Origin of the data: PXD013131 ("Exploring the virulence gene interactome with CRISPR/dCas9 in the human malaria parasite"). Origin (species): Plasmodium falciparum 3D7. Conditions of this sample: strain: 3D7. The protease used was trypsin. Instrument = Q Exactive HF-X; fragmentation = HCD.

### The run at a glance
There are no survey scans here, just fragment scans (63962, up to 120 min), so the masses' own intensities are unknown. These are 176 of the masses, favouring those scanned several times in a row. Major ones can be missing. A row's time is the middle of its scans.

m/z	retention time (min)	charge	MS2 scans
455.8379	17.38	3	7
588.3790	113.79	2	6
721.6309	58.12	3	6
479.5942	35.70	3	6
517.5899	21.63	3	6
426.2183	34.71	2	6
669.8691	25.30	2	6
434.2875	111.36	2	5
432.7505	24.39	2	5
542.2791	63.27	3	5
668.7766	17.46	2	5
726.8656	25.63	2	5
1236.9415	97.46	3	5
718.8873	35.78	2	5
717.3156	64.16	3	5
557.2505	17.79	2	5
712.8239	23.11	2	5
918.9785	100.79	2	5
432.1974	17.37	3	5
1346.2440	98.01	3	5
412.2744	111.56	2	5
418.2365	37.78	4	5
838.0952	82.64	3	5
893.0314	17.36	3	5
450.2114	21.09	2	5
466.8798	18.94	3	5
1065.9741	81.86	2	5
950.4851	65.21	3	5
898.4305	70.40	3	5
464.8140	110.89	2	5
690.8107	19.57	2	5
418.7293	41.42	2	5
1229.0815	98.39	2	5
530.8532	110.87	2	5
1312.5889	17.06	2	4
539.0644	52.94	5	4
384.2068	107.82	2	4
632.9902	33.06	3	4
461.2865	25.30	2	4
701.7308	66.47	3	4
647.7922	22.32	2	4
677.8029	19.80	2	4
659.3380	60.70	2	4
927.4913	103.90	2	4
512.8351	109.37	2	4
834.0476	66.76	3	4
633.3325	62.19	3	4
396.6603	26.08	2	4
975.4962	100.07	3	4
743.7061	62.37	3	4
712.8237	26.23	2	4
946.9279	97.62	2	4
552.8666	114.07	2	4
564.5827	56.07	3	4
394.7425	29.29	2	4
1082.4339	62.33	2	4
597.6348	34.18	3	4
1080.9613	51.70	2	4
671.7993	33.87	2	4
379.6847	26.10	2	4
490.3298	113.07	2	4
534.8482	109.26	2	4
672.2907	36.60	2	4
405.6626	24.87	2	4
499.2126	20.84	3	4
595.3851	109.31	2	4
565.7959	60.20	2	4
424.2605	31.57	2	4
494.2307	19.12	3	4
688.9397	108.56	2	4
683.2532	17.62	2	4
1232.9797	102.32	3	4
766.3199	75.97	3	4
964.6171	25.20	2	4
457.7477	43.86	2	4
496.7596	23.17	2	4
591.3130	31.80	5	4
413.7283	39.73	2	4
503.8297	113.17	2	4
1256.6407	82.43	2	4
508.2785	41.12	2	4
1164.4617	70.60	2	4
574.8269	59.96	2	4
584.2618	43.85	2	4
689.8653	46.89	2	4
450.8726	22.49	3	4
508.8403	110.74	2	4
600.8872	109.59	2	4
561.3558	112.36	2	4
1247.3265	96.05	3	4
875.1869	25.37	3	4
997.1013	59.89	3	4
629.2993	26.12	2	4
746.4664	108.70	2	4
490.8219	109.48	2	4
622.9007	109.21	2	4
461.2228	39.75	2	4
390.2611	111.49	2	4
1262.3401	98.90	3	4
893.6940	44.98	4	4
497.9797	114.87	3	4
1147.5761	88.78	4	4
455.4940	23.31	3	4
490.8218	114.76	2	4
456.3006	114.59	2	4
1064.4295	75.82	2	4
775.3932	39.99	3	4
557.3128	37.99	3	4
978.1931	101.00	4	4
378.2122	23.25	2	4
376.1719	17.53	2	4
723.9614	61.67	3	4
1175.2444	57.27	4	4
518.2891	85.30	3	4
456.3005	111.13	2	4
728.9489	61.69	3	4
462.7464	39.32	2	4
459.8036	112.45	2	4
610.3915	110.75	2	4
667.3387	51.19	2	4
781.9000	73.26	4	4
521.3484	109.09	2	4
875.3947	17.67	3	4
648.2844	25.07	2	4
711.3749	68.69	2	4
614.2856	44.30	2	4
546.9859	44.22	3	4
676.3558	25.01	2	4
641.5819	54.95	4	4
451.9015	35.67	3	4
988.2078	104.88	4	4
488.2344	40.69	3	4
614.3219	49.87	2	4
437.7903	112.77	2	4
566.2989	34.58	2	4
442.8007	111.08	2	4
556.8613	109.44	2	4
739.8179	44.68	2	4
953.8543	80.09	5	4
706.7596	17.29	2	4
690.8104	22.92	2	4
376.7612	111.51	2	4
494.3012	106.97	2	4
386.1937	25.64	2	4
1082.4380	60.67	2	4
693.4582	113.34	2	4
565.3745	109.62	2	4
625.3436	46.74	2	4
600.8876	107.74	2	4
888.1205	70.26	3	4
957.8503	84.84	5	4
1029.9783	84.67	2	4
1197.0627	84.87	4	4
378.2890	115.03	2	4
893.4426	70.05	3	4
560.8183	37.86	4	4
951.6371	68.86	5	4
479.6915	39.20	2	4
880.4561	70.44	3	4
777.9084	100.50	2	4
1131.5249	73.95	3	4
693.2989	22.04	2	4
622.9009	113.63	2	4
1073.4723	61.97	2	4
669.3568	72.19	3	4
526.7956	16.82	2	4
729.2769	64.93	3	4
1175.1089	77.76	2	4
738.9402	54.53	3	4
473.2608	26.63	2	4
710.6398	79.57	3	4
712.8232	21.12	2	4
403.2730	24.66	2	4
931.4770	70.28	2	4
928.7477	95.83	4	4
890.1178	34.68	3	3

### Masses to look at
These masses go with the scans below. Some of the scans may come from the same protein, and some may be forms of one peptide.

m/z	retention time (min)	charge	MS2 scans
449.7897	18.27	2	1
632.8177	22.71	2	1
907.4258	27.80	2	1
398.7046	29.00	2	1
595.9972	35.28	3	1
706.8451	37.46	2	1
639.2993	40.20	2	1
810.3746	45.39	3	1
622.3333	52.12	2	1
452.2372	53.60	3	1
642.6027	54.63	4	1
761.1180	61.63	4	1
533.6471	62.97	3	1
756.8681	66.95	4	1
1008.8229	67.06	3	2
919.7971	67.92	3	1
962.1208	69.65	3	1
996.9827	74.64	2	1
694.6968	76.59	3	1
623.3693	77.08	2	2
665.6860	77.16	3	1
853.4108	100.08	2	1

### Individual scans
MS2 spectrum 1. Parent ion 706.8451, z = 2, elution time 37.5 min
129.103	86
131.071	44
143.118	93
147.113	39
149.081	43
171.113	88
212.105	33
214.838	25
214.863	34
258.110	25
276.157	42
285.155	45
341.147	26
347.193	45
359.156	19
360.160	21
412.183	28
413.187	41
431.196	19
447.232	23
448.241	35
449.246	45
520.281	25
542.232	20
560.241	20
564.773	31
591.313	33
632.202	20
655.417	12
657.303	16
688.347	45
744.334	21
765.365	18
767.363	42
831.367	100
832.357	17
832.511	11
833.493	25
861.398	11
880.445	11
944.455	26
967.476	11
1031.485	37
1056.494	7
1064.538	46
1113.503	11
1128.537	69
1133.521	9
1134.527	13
Best candidate: AVNPSISSTM[Oxidation]YRA
Confidence in the match: high
Other candidates: n/a
Fragment matches:
657.30,y5
744.33,y6 +S
831.37,y7 +S
944.46,y8 +I
1031.49,y9 +S
1128.54,y10 +P
564.77,y10++
171.11,b2 +AV
285.16,b3 +N
1064.54,y10-CH4SO
143.12,a2

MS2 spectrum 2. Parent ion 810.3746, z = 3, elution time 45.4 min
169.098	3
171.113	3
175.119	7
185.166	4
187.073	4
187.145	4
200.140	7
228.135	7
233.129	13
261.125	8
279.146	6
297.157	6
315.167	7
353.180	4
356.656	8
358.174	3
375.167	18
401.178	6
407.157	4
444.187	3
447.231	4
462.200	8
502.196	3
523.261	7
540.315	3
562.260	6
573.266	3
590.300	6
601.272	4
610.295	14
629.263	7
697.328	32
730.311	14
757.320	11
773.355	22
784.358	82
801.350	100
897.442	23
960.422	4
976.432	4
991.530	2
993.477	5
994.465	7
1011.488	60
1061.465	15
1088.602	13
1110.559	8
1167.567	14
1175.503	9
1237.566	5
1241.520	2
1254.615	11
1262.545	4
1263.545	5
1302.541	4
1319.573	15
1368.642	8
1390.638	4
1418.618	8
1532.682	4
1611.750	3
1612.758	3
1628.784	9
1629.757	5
Best candidate: REDNNTAPYNSGVNLSSSSNFR
Confidence in the match: high
Other candidates: n/a
Fragment matches:
175.12,y1 +R
523.26,y4 +SNF
610.30,y5 +S
697.33,y6 +S
784.36,y7 +S
897.44,y8 +L
1011.49,y9 +N
1110.56,y10 +V
1167.57,y11 +G
1254.62,y12 +S
1368.64,y13 +N
1628.78,y15 +PY
401.18,b3 +RED
629.26,b5 +NN
730.31,b6 +T
801.35,b7 +A
1061.47,b9 +PY
1175.50,b10 +N
1262.55,b11 +S
1319.57,b12 +G
1418.62,b13 +V
1532.68,b14 +N
993.48,y9-H2O
994.47,y9-NH3
1237.57,y12-NH3
1611.75,y15-NH3
356.66,b6-H2O++
1302.54,b12-NH3
601.27,a5
773.36,a7
1390.64,a13
169.10,int(AP)
200.14,int(NL-CO)
228.14,int(NL)
233.13,int(PY-CO)
261.13,int(PY)
297.16,int(NLS-H2O)
315.17,int(NLS)
358.17,int(NSGV)
375.17,int(PYN)
462.20,int(PYNS)
1263.55,b11 isotope
1612.76,y15-NH3 isotope

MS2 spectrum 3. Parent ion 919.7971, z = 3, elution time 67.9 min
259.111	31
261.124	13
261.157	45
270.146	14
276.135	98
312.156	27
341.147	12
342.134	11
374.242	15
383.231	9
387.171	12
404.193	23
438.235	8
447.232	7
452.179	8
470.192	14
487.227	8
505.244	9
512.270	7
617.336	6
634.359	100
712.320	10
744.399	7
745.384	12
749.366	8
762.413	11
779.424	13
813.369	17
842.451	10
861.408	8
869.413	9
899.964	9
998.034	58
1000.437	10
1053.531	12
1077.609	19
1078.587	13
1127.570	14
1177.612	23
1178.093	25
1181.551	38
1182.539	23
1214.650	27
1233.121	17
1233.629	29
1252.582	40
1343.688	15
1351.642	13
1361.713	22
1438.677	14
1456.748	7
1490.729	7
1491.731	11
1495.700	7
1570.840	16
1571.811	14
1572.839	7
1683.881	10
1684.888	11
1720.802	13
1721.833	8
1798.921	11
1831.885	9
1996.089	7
Best candidate: FQQTEEPVDINLEHTTLQPYINK
Confidence in the match: high
Other candidates: n/a
Fragment matches:
261.16,y2 +NK
374.24,y3 +I
634.36,y5 +PY
762.41,y6 +Q
1077.61,y9 +TTL
1214.65,y10 +H
1343.69,y11 +E
1570.84,y13 +NL
1683.88,y14 +I
842.45,y14++
1798.92,y15 +D
899.96,y15++
998.03,y17++ +PV
1177.61,y20++ +TEE
276.14,b2 +FQ
404.19,b3 +Q
505.24,b4 +T
617.34,y5-NH3
745.38,y6-NH3
1233.12,y21-NH3++
259.11,b2-NH3
387.17,b3-NH3
487.23,b4-H2O
1053.53,b18-H2O++
261.12,int(PY)
312.16,int(PVD)
1233.63,y21-NH3++ isotope
1684.89,y14 isotope

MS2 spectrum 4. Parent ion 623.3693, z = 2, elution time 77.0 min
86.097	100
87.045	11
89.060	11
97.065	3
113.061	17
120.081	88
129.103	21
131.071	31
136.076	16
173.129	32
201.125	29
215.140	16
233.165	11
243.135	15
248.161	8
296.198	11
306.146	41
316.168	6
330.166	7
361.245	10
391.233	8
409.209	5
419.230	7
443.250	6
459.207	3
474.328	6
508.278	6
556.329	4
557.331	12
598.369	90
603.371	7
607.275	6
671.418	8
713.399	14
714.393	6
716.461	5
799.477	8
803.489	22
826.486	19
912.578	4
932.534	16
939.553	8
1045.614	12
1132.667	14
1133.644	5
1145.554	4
Best candidate: LSLESIEILTK
Confidence in the match: high
Other candidates: n/a
Fragment matches:
248.16,y2 +TK
361.25,y3 +L
474.33,y4 +I
603.37,y5 +E
716.46,y6 +I
803.49,y7 +S
932.53,y8 +E
1045.61,y9 +L
1132.67,y10 +S
201.13,b2 +LS
443.25,b4 +LE
129.10,y1-H2O
296.20,b3-H2O
173.13,a2
330.17,int(SLE)
459.21,int(ESIE)
86.10,immonium L/I

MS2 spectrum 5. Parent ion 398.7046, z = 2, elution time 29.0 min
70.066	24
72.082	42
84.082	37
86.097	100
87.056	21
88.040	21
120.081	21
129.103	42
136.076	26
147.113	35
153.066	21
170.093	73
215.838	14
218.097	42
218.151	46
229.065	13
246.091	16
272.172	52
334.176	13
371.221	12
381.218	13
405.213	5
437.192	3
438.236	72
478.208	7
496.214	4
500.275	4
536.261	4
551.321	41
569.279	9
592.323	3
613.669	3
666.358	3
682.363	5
Best candidate: NMIGYAK
Confidence in the match: high
Other candidates: n/a
Fragment matches:
147.11,y1 +K
218.15,y2 +A
381.22,y3 +Y
438.24,y4 +G
551.32,y5 +I
682.36,y6 +M
246.09,b2 +NM
129.10,y1-H2O
229.07,b2-NH3
87.06,a1
218.10,a2
334.18,int(IGY)
405.21,int(IGYA)
84.08,immonium K-NH3
86.10,immonium L/I
136.08,immonium Y

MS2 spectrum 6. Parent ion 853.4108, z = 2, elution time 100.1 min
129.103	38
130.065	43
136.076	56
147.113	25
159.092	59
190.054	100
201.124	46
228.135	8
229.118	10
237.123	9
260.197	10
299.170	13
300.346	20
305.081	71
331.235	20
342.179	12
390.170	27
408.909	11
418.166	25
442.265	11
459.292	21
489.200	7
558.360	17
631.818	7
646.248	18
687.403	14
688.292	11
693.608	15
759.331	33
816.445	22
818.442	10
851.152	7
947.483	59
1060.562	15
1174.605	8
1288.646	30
Best candidate: [Acetyl]-M[Oxidation]DINNIMEEVQAIK
Confidence in the match: high
Other candidates: n/a
Fragment matches:
147.11,y1 +K
260.20,y2 +I
331.24,y3 +A
459.29,y4 +Q
558.36,y5 +V
687.40,y6 +E
816.45,y7 +E
947.48,y8 +M
1060.56,y9 +I
1174.61,y10 +N
1288.65,y11 +N
190.05,b1 +[Acetyl]-M[Oxidation]
305.08,b2 +D
418.17,b3 +I
646.25,b5 +NN
759.33,b6 +I
129.10,y1-H2O
442.27,y4-NH3
390.17,a3
201.12,int(DI-CO)
228.14,int(IN)
229.12,int(DI)
299.17,int(VQA)
342.18,int(INN)
489.20,int(MEEV)

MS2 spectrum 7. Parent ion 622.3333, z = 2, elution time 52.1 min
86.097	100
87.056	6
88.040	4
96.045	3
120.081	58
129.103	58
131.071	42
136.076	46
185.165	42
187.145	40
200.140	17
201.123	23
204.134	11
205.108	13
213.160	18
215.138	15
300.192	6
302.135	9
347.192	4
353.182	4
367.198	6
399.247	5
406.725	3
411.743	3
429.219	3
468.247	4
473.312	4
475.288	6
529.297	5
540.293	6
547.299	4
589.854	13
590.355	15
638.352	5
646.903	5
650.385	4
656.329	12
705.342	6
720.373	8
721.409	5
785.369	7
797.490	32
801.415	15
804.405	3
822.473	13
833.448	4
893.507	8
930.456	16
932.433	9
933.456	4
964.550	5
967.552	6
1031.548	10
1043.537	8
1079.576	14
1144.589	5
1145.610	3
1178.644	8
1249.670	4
Best candidate: VLVFESTTYGK
Confidence in the match: fairly high
Other candidates: n/a
Fragment matches:
204.13,y2 +GK
367.20,y3 +Y
468.25,y4 +T
656.33,y6 +ST
785.37,y7 +E
932.43,y8 +F
1144.59,y10 +LV
213.16,b2 +VL
129.10,y1-H2O
185.17,a2
86.10,immonium L/I
120.08,immonium F
136.08,immonium Y

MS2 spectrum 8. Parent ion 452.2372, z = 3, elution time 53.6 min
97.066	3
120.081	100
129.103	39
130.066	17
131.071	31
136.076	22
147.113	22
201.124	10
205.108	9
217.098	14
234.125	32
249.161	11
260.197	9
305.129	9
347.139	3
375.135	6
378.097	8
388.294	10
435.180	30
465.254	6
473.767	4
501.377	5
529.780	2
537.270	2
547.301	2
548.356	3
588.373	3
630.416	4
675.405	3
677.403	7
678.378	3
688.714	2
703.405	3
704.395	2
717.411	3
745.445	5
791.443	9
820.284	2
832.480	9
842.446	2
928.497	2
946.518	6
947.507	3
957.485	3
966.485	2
Best candidate: NFFNSDEIKLK
Confidence in the match: high
Other candidates: n/a
Fragment matches:
147.11,y1 +K
260.20,y2 +L
388.29,y3 +K
501.38,y4 +I
630.42,y5 +E
745.45,y6 +D
832.48,y7 +S
946.52,y8 +N
473.77,y8++
547.30,y9++ +F
129.10,y1-H2O
928.50,y8-H2O
465.25,y8-NH3++
234.13,a2
120.08,immonium F

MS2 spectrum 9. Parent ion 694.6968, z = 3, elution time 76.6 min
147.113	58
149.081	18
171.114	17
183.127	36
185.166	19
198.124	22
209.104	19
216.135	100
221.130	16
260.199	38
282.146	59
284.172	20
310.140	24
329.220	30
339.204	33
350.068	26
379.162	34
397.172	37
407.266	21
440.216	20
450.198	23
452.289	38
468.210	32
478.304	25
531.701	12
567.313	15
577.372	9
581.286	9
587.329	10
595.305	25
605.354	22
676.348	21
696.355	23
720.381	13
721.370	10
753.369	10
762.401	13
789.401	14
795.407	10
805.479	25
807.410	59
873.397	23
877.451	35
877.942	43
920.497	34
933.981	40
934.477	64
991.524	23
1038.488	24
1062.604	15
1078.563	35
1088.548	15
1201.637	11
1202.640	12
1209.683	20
Best candidate: SKIDDEGQFEKDLVAFLK
Confidence in the match: high
Other candidates: n/a
Fragment matches:
147.11,y1 +K
260.20,y2 +L
407.27,y3 +F
478.30,y4 +A
577.37,y5 +V
805.48,y7 +DL
1209.68,y10 +FEK
605.35,y10++
762.40,y13++ +EGQ
877.45,y15++ +DD
933.98,y16++ +I
216.14,b2 +SK
329.22,b3 +I
873.40,b8
753.37,b13++
198.12,b2-H2O
934.48,y16++ isotope

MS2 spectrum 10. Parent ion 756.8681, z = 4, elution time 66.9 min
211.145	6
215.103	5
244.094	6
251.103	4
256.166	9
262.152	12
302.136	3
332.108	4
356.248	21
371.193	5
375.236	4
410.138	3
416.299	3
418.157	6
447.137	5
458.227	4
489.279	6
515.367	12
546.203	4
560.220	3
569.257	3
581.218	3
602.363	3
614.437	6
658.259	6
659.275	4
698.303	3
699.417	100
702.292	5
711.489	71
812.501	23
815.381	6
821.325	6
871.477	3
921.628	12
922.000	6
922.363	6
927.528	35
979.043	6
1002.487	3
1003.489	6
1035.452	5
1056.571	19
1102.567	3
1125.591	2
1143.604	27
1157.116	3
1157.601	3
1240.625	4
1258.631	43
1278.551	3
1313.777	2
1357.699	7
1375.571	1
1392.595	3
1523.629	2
Best candidate: SSQDYMNNELTYGAHNYDPIPVVLKR
Confidence in the match: fairly high
Other candidates: n/a
Fragment matches:
416.30,y3 +LKR
515.37,y4 +V
614.44,y5 +V
711.49,y6 +P
356.25,y6++
921.63,y8 +PI
871.48,y15++
922.00,y16++ +T
1157.12,y20++
418.16,b4
581.22,b5 +Y
410.14,int(DYM)
458.23,int(NELT)

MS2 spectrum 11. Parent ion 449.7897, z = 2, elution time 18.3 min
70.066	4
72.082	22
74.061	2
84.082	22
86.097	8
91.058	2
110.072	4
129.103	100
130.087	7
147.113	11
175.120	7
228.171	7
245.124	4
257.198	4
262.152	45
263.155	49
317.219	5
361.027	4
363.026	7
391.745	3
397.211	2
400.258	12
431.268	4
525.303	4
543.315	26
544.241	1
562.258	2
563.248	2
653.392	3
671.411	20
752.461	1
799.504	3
Best candidate: VKKPEGLK
Confidence in the match: fairly high
Other candidates: n/a
Fragment matches:
147.11,y1 +K
317.22,y3 +GL
543.32,y5 +PE
671.41,y6 +K
799.50,y7 +K
400.26,y7++
228.17,b2 +VK
752.46,b7
129.10,y1-H2O
130.09,y1-NH3
525.30,y5-H2O
263.16,y5-H2O++
391.75,y7-NH3++
257.20,int(KK)
397.21,int(PEGL)
70.07,immonium P
72.08,immonium V
84.08,immonium K-NH3
86.10,immonium L/I

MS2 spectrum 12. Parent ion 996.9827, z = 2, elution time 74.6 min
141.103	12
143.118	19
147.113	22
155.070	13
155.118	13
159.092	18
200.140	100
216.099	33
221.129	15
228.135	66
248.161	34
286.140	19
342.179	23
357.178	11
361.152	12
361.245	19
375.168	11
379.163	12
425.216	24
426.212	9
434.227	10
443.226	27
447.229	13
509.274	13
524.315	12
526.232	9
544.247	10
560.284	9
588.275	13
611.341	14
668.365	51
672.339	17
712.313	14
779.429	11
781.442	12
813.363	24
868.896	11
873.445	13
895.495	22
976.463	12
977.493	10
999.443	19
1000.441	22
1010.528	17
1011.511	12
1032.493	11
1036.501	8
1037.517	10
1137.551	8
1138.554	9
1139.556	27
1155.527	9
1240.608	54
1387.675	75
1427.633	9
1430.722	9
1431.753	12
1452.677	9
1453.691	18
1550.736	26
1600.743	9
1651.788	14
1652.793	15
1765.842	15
Best candidate: NINTYFTEDNIGSYITK
Confidence in the match: high
Other candidates: n/a
Fragment matches:
147.11,y1 +K
248.16,y2 +T
361.25,y3 +I
524.32,y4 +Y
611.34,y5 +S
668.37,y6 +G
781.44,y7 +I
895.50,y8 +N
1010.53,y9 +D
1139.56,y10 +E
1240.61,y11 +T
1387.68,y12 +F
1550.74,y13 +Y
1651.79,y14 +T
1765.84,y15 +N
228.14,b2 +NI
342.18,b3 +N
443.23,b4 +T
425.22,b4-H2O
588.28,b5-H2O
200.14,a2
216.10,int(NT)
361.15,int(NTY-H2O)
379.16,int(NTY)
526.23,int(NTYF)
1652.79,y14 isotope

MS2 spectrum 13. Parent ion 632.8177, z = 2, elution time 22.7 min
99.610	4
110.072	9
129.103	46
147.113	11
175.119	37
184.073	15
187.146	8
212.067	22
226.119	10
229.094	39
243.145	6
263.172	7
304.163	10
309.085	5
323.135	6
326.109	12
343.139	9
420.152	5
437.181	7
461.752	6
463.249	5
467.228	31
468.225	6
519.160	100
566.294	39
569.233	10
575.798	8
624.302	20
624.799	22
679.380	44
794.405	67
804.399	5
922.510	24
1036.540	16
Best candidate: NNNKDIVYER
Confidence in the match: high
Other candidates: n/a
Fragment matches:
175.12,y1 +R
304.16,y2 +E
467.23,y3 +Y
566.29,y4 +V
679.38,y5 +I
794.41,y6 +D
922.51,y7 +K
461.75,y7++
1036.54,y8 +N
575.80,y9++ +N
229.09,b2 +NN
343.14,b3 +N
212.07,b2-NH3
326.11,b3-NH3
569.23,b5-NH3
624.30,precursor-NH3++
243.15,int(NK)
624.80,precursor-NH3++ isotope

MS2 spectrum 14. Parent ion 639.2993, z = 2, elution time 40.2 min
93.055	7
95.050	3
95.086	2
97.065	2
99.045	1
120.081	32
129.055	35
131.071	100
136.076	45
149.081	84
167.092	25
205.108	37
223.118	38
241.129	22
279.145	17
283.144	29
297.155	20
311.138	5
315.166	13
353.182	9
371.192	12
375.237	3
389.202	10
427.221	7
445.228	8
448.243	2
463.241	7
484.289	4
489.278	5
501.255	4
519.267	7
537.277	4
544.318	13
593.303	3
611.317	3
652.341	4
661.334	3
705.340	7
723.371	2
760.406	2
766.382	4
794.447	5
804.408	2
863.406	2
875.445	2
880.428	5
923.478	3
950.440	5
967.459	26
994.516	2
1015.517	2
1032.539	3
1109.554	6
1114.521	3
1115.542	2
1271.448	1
Best candidate: YFSNNYNSLR
Confidence in the match: high
Other candidates: n/a
Fragment matches:
375.24,y3 +SLR
489.28,y4 +N
652.34,y5 +Y
766.38,y6 +N
880.43,y7 +N
967.46,y8 +S
1114.52,y9 +F
311.14,b2 +YF
863.41,y7-NH3
950.44,y8-NH3
283.14,a2
297.16,int(NSL-H2O)
315.17,int(NSL)
120.08,immonium F
136.08,immonium Y

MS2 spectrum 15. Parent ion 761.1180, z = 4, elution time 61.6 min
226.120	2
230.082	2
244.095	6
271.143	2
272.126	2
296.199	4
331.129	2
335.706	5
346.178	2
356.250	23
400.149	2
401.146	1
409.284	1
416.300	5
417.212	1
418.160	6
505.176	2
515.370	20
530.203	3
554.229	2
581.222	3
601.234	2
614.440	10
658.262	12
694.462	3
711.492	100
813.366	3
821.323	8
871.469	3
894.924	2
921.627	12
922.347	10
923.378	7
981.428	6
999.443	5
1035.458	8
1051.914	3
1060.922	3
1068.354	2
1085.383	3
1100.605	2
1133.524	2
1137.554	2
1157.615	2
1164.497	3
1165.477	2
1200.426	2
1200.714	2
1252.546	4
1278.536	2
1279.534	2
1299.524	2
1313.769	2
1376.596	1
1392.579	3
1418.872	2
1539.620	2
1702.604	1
Best candidate: SSQDYM[Oxidation]NNELTYGAHNYDPIPVVLKR via the M+1 peak
Confidence in the match: fairly high
Other candidates: n/a
Fragment matches:
416.30,y3 +LKR
515.37,y4 +V
614.44,y5 +V
711.49,y6 +P
356.25,y6++
921.63,y8 +PI
1313.77,y11 +NYD
871.47,y15++
418.16,b4
581.22,b5 +Y
1085.38,b9
1299.52,b11 +LT
694.46,y6-NH3
400.15,b4-H2O
1068.35,b9-NH3
1051.91,b18-NH3++
244.10,int(QD)
296.20,int(PVV)
331.13,int(SQD)
409.28,int(IPVV)
505.18,int(M[Oxidation]NNE)
530.20,int(HNYD)

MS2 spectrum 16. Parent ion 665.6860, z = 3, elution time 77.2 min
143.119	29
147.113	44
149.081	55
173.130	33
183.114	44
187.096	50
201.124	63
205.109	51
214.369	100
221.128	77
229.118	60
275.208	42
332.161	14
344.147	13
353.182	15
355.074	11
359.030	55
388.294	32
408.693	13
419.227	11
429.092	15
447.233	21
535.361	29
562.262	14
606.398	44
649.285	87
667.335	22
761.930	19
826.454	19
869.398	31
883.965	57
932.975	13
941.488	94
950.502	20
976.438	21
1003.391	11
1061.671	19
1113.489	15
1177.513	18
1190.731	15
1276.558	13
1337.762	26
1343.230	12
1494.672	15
Best candidate: IDDEGQFEKDLVAFLKK
Confidence in the match: high
Other candidates: n/a
Fragment matches:
147.11,y1 +K
275.21,y2 +K
388.29,y3 +L
535.36,y4 +F
606.40,y5 +A
1061.67,y9
1190.73,y10 +E
1337.76,y11 +F
761.93,y13++ +GQ
826.45,y14++ +E
883.97,y15++ +D
941.49,y16++ +D
229.12,b2 +ID
344.15,b3 +D
1177.51,b10
932.98,y16-NH3++
201.12,a2

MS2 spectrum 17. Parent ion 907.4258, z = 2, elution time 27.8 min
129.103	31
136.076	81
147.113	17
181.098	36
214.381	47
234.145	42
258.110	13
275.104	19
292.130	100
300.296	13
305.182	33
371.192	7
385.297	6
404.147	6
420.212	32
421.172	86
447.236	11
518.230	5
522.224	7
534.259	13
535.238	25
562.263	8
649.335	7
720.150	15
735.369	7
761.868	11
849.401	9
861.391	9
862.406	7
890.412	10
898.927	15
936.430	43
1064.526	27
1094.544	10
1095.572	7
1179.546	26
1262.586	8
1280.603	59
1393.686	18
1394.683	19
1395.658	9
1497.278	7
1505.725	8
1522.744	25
Best candidate: YQEITDKSNTVDDASK
Confidence in the match: high
Other candidates: n/a
Fragment matches:
147.11,y1 +K
234.15,y2 +S
305.18,y3 +A
420.21,y4 +D
535.24,y5 +D
849.40,y8 +NTV
936.43,y9 +S
1064.53,y10 +K
1179.55,y11 +D
1280.60,y12 +T
1393.69,y13 +I
1522.74,y14 +E
761.87,y14++
292.13,b2 +YQ
421.17,b3 +E
534.26,b4 +I
129.10,y1-H2O
275.10,b2-NH3
404.15,b3-NH3
1262.59,b11-NH3
258.11,int(QE)
371.19,int(QEI)
136.08,immonium Y
1394.68,y13 isotope

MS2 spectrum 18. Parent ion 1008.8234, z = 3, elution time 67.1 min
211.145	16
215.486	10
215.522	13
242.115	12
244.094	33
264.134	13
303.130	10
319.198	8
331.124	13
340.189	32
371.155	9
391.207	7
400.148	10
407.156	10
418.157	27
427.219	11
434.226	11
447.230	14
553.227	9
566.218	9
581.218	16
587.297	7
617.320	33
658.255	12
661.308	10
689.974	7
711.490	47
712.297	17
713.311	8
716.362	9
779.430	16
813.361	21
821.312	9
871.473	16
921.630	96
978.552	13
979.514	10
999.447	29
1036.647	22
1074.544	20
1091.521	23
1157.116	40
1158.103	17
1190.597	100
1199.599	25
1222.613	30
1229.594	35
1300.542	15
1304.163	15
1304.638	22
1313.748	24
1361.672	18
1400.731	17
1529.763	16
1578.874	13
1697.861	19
Same neutral mass as scan 10, in a different charge state and at about the same time. Recurring here: scan 10's b4, b5, y6, y8, y15++ and y20++.
Best candidate: SSQDYMNNELTYGAHNYDPIPVVLKR
Confidence in the match: fairly high
Other candidates: n/a
Fragment matches:
711.49,y6
921.63,y8 +PI
1036.65,y9 +D
1313.75,y11 +NY
1578.87,y14 +GAH
871.47,y15++ +Y
978.55,y17++ +LT
1157.12,y20++ +NNE
1222.61,y21++ +M
1304.16,y22++ +Y
1361.67,y23++ +D
303.13,b3 +SSQ
418.16,b4 +D
581.22,b5 +Y
400.15,b4-H2O
553.23,a5
331.12,int(SQD)
407.16,int(QDY)

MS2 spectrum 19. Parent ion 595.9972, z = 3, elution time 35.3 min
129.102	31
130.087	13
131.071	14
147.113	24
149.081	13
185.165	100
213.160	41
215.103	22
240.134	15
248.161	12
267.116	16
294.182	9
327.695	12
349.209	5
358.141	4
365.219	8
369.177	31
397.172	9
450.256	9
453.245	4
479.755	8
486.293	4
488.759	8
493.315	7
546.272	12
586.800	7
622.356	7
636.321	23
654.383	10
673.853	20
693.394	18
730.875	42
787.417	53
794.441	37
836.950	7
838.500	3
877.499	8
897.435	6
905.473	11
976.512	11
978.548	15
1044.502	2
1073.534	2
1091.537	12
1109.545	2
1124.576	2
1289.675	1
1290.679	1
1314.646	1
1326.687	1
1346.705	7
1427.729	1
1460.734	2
Best candidate: no peptide assigned

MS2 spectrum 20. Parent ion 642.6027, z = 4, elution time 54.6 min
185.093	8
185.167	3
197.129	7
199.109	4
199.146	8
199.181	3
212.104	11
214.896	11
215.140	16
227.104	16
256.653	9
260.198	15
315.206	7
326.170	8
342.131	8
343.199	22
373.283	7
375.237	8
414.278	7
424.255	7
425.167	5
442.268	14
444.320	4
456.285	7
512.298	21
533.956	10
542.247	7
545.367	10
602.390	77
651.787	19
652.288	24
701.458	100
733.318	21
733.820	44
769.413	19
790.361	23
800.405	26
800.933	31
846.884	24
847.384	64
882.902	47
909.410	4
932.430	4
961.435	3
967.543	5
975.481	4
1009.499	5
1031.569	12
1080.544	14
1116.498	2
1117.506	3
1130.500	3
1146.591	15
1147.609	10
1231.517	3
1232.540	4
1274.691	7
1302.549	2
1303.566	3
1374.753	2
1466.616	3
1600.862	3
Best candidate: VVKPDETVVPEVKDGYSVIHLSR via the M+1 peak
Confidence in the match: fairly high
Other candidates: n/a
Fragment matches:
375.24,y3 +LSR
512.30,y4 +H
256.65,y4++
1031.57,y9
1146.59,y10 +D
1274.69,y11 +K
533.96,y14+++ +PEV
199.15,b2 +VV
769.41,b7
967.54,b9 +VV
326.17,b6-NH3++

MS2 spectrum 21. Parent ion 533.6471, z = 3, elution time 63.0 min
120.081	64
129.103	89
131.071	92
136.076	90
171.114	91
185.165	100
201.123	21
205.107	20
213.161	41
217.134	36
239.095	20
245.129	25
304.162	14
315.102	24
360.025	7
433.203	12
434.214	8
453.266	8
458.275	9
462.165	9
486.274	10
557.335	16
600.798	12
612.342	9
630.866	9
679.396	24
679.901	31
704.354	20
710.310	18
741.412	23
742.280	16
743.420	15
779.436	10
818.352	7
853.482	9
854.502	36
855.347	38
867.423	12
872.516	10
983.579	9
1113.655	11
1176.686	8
Best candidate: LGAPFLQNLKEQLK
Confidence in the match: fairly high
Other candidates: n/a
Fragment matches:
872.52,y7
1113.66,y9 +LQ
557.34,y9++
630.87,y10++ +F
679.40,y11++ +P
453.27,y11+++
743.42,y13++ +GA
171.11,b2 +LG
486.27,b5 +APF
129.10,y1-H2O
854.50,y7-H2O
458.28,a5
120.08,immonium F
679.90,y11++ isotope

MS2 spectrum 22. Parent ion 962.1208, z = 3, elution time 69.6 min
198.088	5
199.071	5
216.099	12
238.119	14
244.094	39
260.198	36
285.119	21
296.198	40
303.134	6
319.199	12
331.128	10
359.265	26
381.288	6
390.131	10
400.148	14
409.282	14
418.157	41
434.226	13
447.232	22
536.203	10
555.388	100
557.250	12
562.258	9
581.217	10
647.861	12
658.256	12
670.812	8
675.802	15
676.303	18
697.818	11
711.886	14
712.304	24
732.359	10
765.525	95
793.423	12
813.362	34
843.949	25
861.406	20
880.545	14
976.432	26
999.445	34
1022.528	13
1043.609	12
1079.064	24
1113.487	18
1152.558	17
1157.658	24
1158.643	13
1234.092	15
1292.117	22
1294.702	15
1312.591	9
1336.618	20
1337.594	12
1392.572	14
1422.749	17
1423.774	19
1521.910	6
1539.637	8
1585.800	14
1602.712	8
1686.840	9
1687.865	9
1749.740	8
Compared with scan 18, this peptide measures about 140.11 Da lighter. Recurring here: that scan's b3, b4 and b5. Moved by the same mass, divided by the ion's charge: that scan's y21++ to 1152.56 (y20++ here), y22++ to 1234.09 (y21++ here).
Best candidate: SSQDYM[Oxidation]NNELTYGAHNYDPIPVVLK
Confidence in the match: fairly high
Other candidates: SQSDYM[Oxidation]NNELTYGAHNYDPIPVVLK (very low)
Fragment matches (first sequence):
260.20,y2 +LK
359.27,y3 +V
555.39,y5 +PV
765.53,y7 +PI
880.55,y8 +D
1043.61,y9 +Y
1157.66,y10 +N
1294.70,y11 +H
647.86,y11++
1422.75,y13 +GA
711.89,y13++
793.42,y14++ +Y
843.95,y15++ +T
1079.06,y19++
1152.56,y20++ +M[Oxidation]
1234.09,y21++ +Y
303.13,b3 +SSQ
418.16,b4 +D
581.22,b5 +Y
285.12,b3-H2O
400.15,b4-H2O
198.09,int(SQ-H2O)
216.10,int(SQ)
244.09,int(QD)
296.20,int(PVV)
409.28,int(IPVV)

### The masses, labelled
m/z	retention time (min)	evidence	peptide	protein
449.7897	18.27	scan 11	VKKPEGLK	Nucleoplasmin-like domain-containing protein (C0H4U4)
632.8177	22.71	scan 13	NNNKDIVYER	RNA-binding protein, putative (Q8IIQ7)
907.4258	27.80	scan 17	YQEITDKSNTVDDASK	Signal peptide peptidase (Q8IKQ9)
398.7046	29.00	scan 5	NMIGYAK	Spermidine synthase (Q8II73)
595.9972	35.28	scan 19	unknown	-
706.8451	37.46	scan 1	AVNPSISSTM[Oxidation]YRA	Early transcribed membrane protein 2 (O96128)
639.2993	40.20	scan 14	YFSNNYNSLR	RNA-binding protein, putative (Q8IIQ7)
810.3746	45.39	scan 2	REDNNTAPYNSGVNLSSSSNFR	RNA-binding protein, putative (Q8IIQ7)
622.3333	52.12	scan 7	VLVFESTTYGK	Spermidine synthase (Q8II73)
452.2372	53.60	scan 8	NFFNSDEIKLK	Eukaryotic translation initiation factor 2A (Q8IL87)
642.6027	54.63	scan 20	VVKPDETVVPEVKDGYSVIHLSR via the M+1 peak	Nucleoplasmin-like domain-containing protein (C0H4U4)
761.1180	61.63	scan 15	SSQDYM[Oxidation]NNELTYGAHNYDPIPVVLKR via the M+1 peak	OAT
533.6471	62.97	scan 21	LGAPFLQNLKEQLK	OAT
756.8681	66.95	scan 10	SSQDYMNNELTYGAHNYDPIPVVLKR	OAT
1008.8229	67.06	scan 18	SSQDYMNNELTYGAHNYDPIPVVLKR	OAT
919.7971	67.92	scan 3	FQQTEEPVDINLEHTTLQPYINK	Eukaryotic translation initiation factor 2A (Q8IL87)
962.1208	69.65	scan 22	SSQDYM[Oxidation]NNELTYGAHNYDPIPVVLK	OAT
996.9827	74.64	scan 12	NINTYFTEDNIGSYITK	Eukaryotic translation initiation factor 3 subunit K (Q9NFE6)
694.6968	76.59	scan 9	SKIDDEGQFEKDLVAFLK	Nucleoplasmin-like domain-containing protein (C0H4U4)
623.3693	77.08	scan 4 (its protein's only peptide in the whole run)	LSLESIEILTK	Tripartite motif protein, putative (Q8IEN6) (rests on one peptide)
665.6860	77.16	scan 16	IDDEGQFEKDLVAFLKK	Nucleoplasmin-like domain-containing protein (C0H4U4)
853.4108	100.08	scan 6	[Acetyl]-M[Oxidation]DINNIMEEVQAIK	Eukaryotic translation initiation factor 3 subunit K (Q9NFE6)

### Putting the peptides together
- Scans 2, 13 and 14: 3 peptides of RNA-binding protein, putative (PF3D7_1110400, Q8IIQ7). These scans cover residues 788-809, 1358-1367 and 1380-1389 of its 1483 residues.
- Scans 3 and 8: 2 peptides of Eukaryotic translation initiation factor 2A (PF3D7_1438000, Q8IL87). These scans cover residues 367-377 and 568-590 of its 661 residues.
- Scans 5 and 7: 2 peptides of Spermidine synthase (PF3D7_1129000, Q8II73). These scans cover residues 74-84 and 242-248 of its 321 residues.
- Scans 6 and 12: 2 peptides of Eukaryotic translation initiation factor 3 subunit K (PF3D7_0310600.1, Q9NFE6). These scans cover residues 1-14 and 216-232 of its 235 residues.
- Scans 9, 11, 16 and 20: 4 peptides of Nucleoplasmin-like domain-containing protein (PF3D7_0813300, C0H4U4). These scans cover residues 6-28, 252-270 and 282-289 of its 315 residues.
- Scans 10, 15, 18, 21 and 22: 3 peptides of Ornithine aminotransferase (OAT, Q6LFH8). These scans cover residues 9-34 and 322-335 of its 414 residues.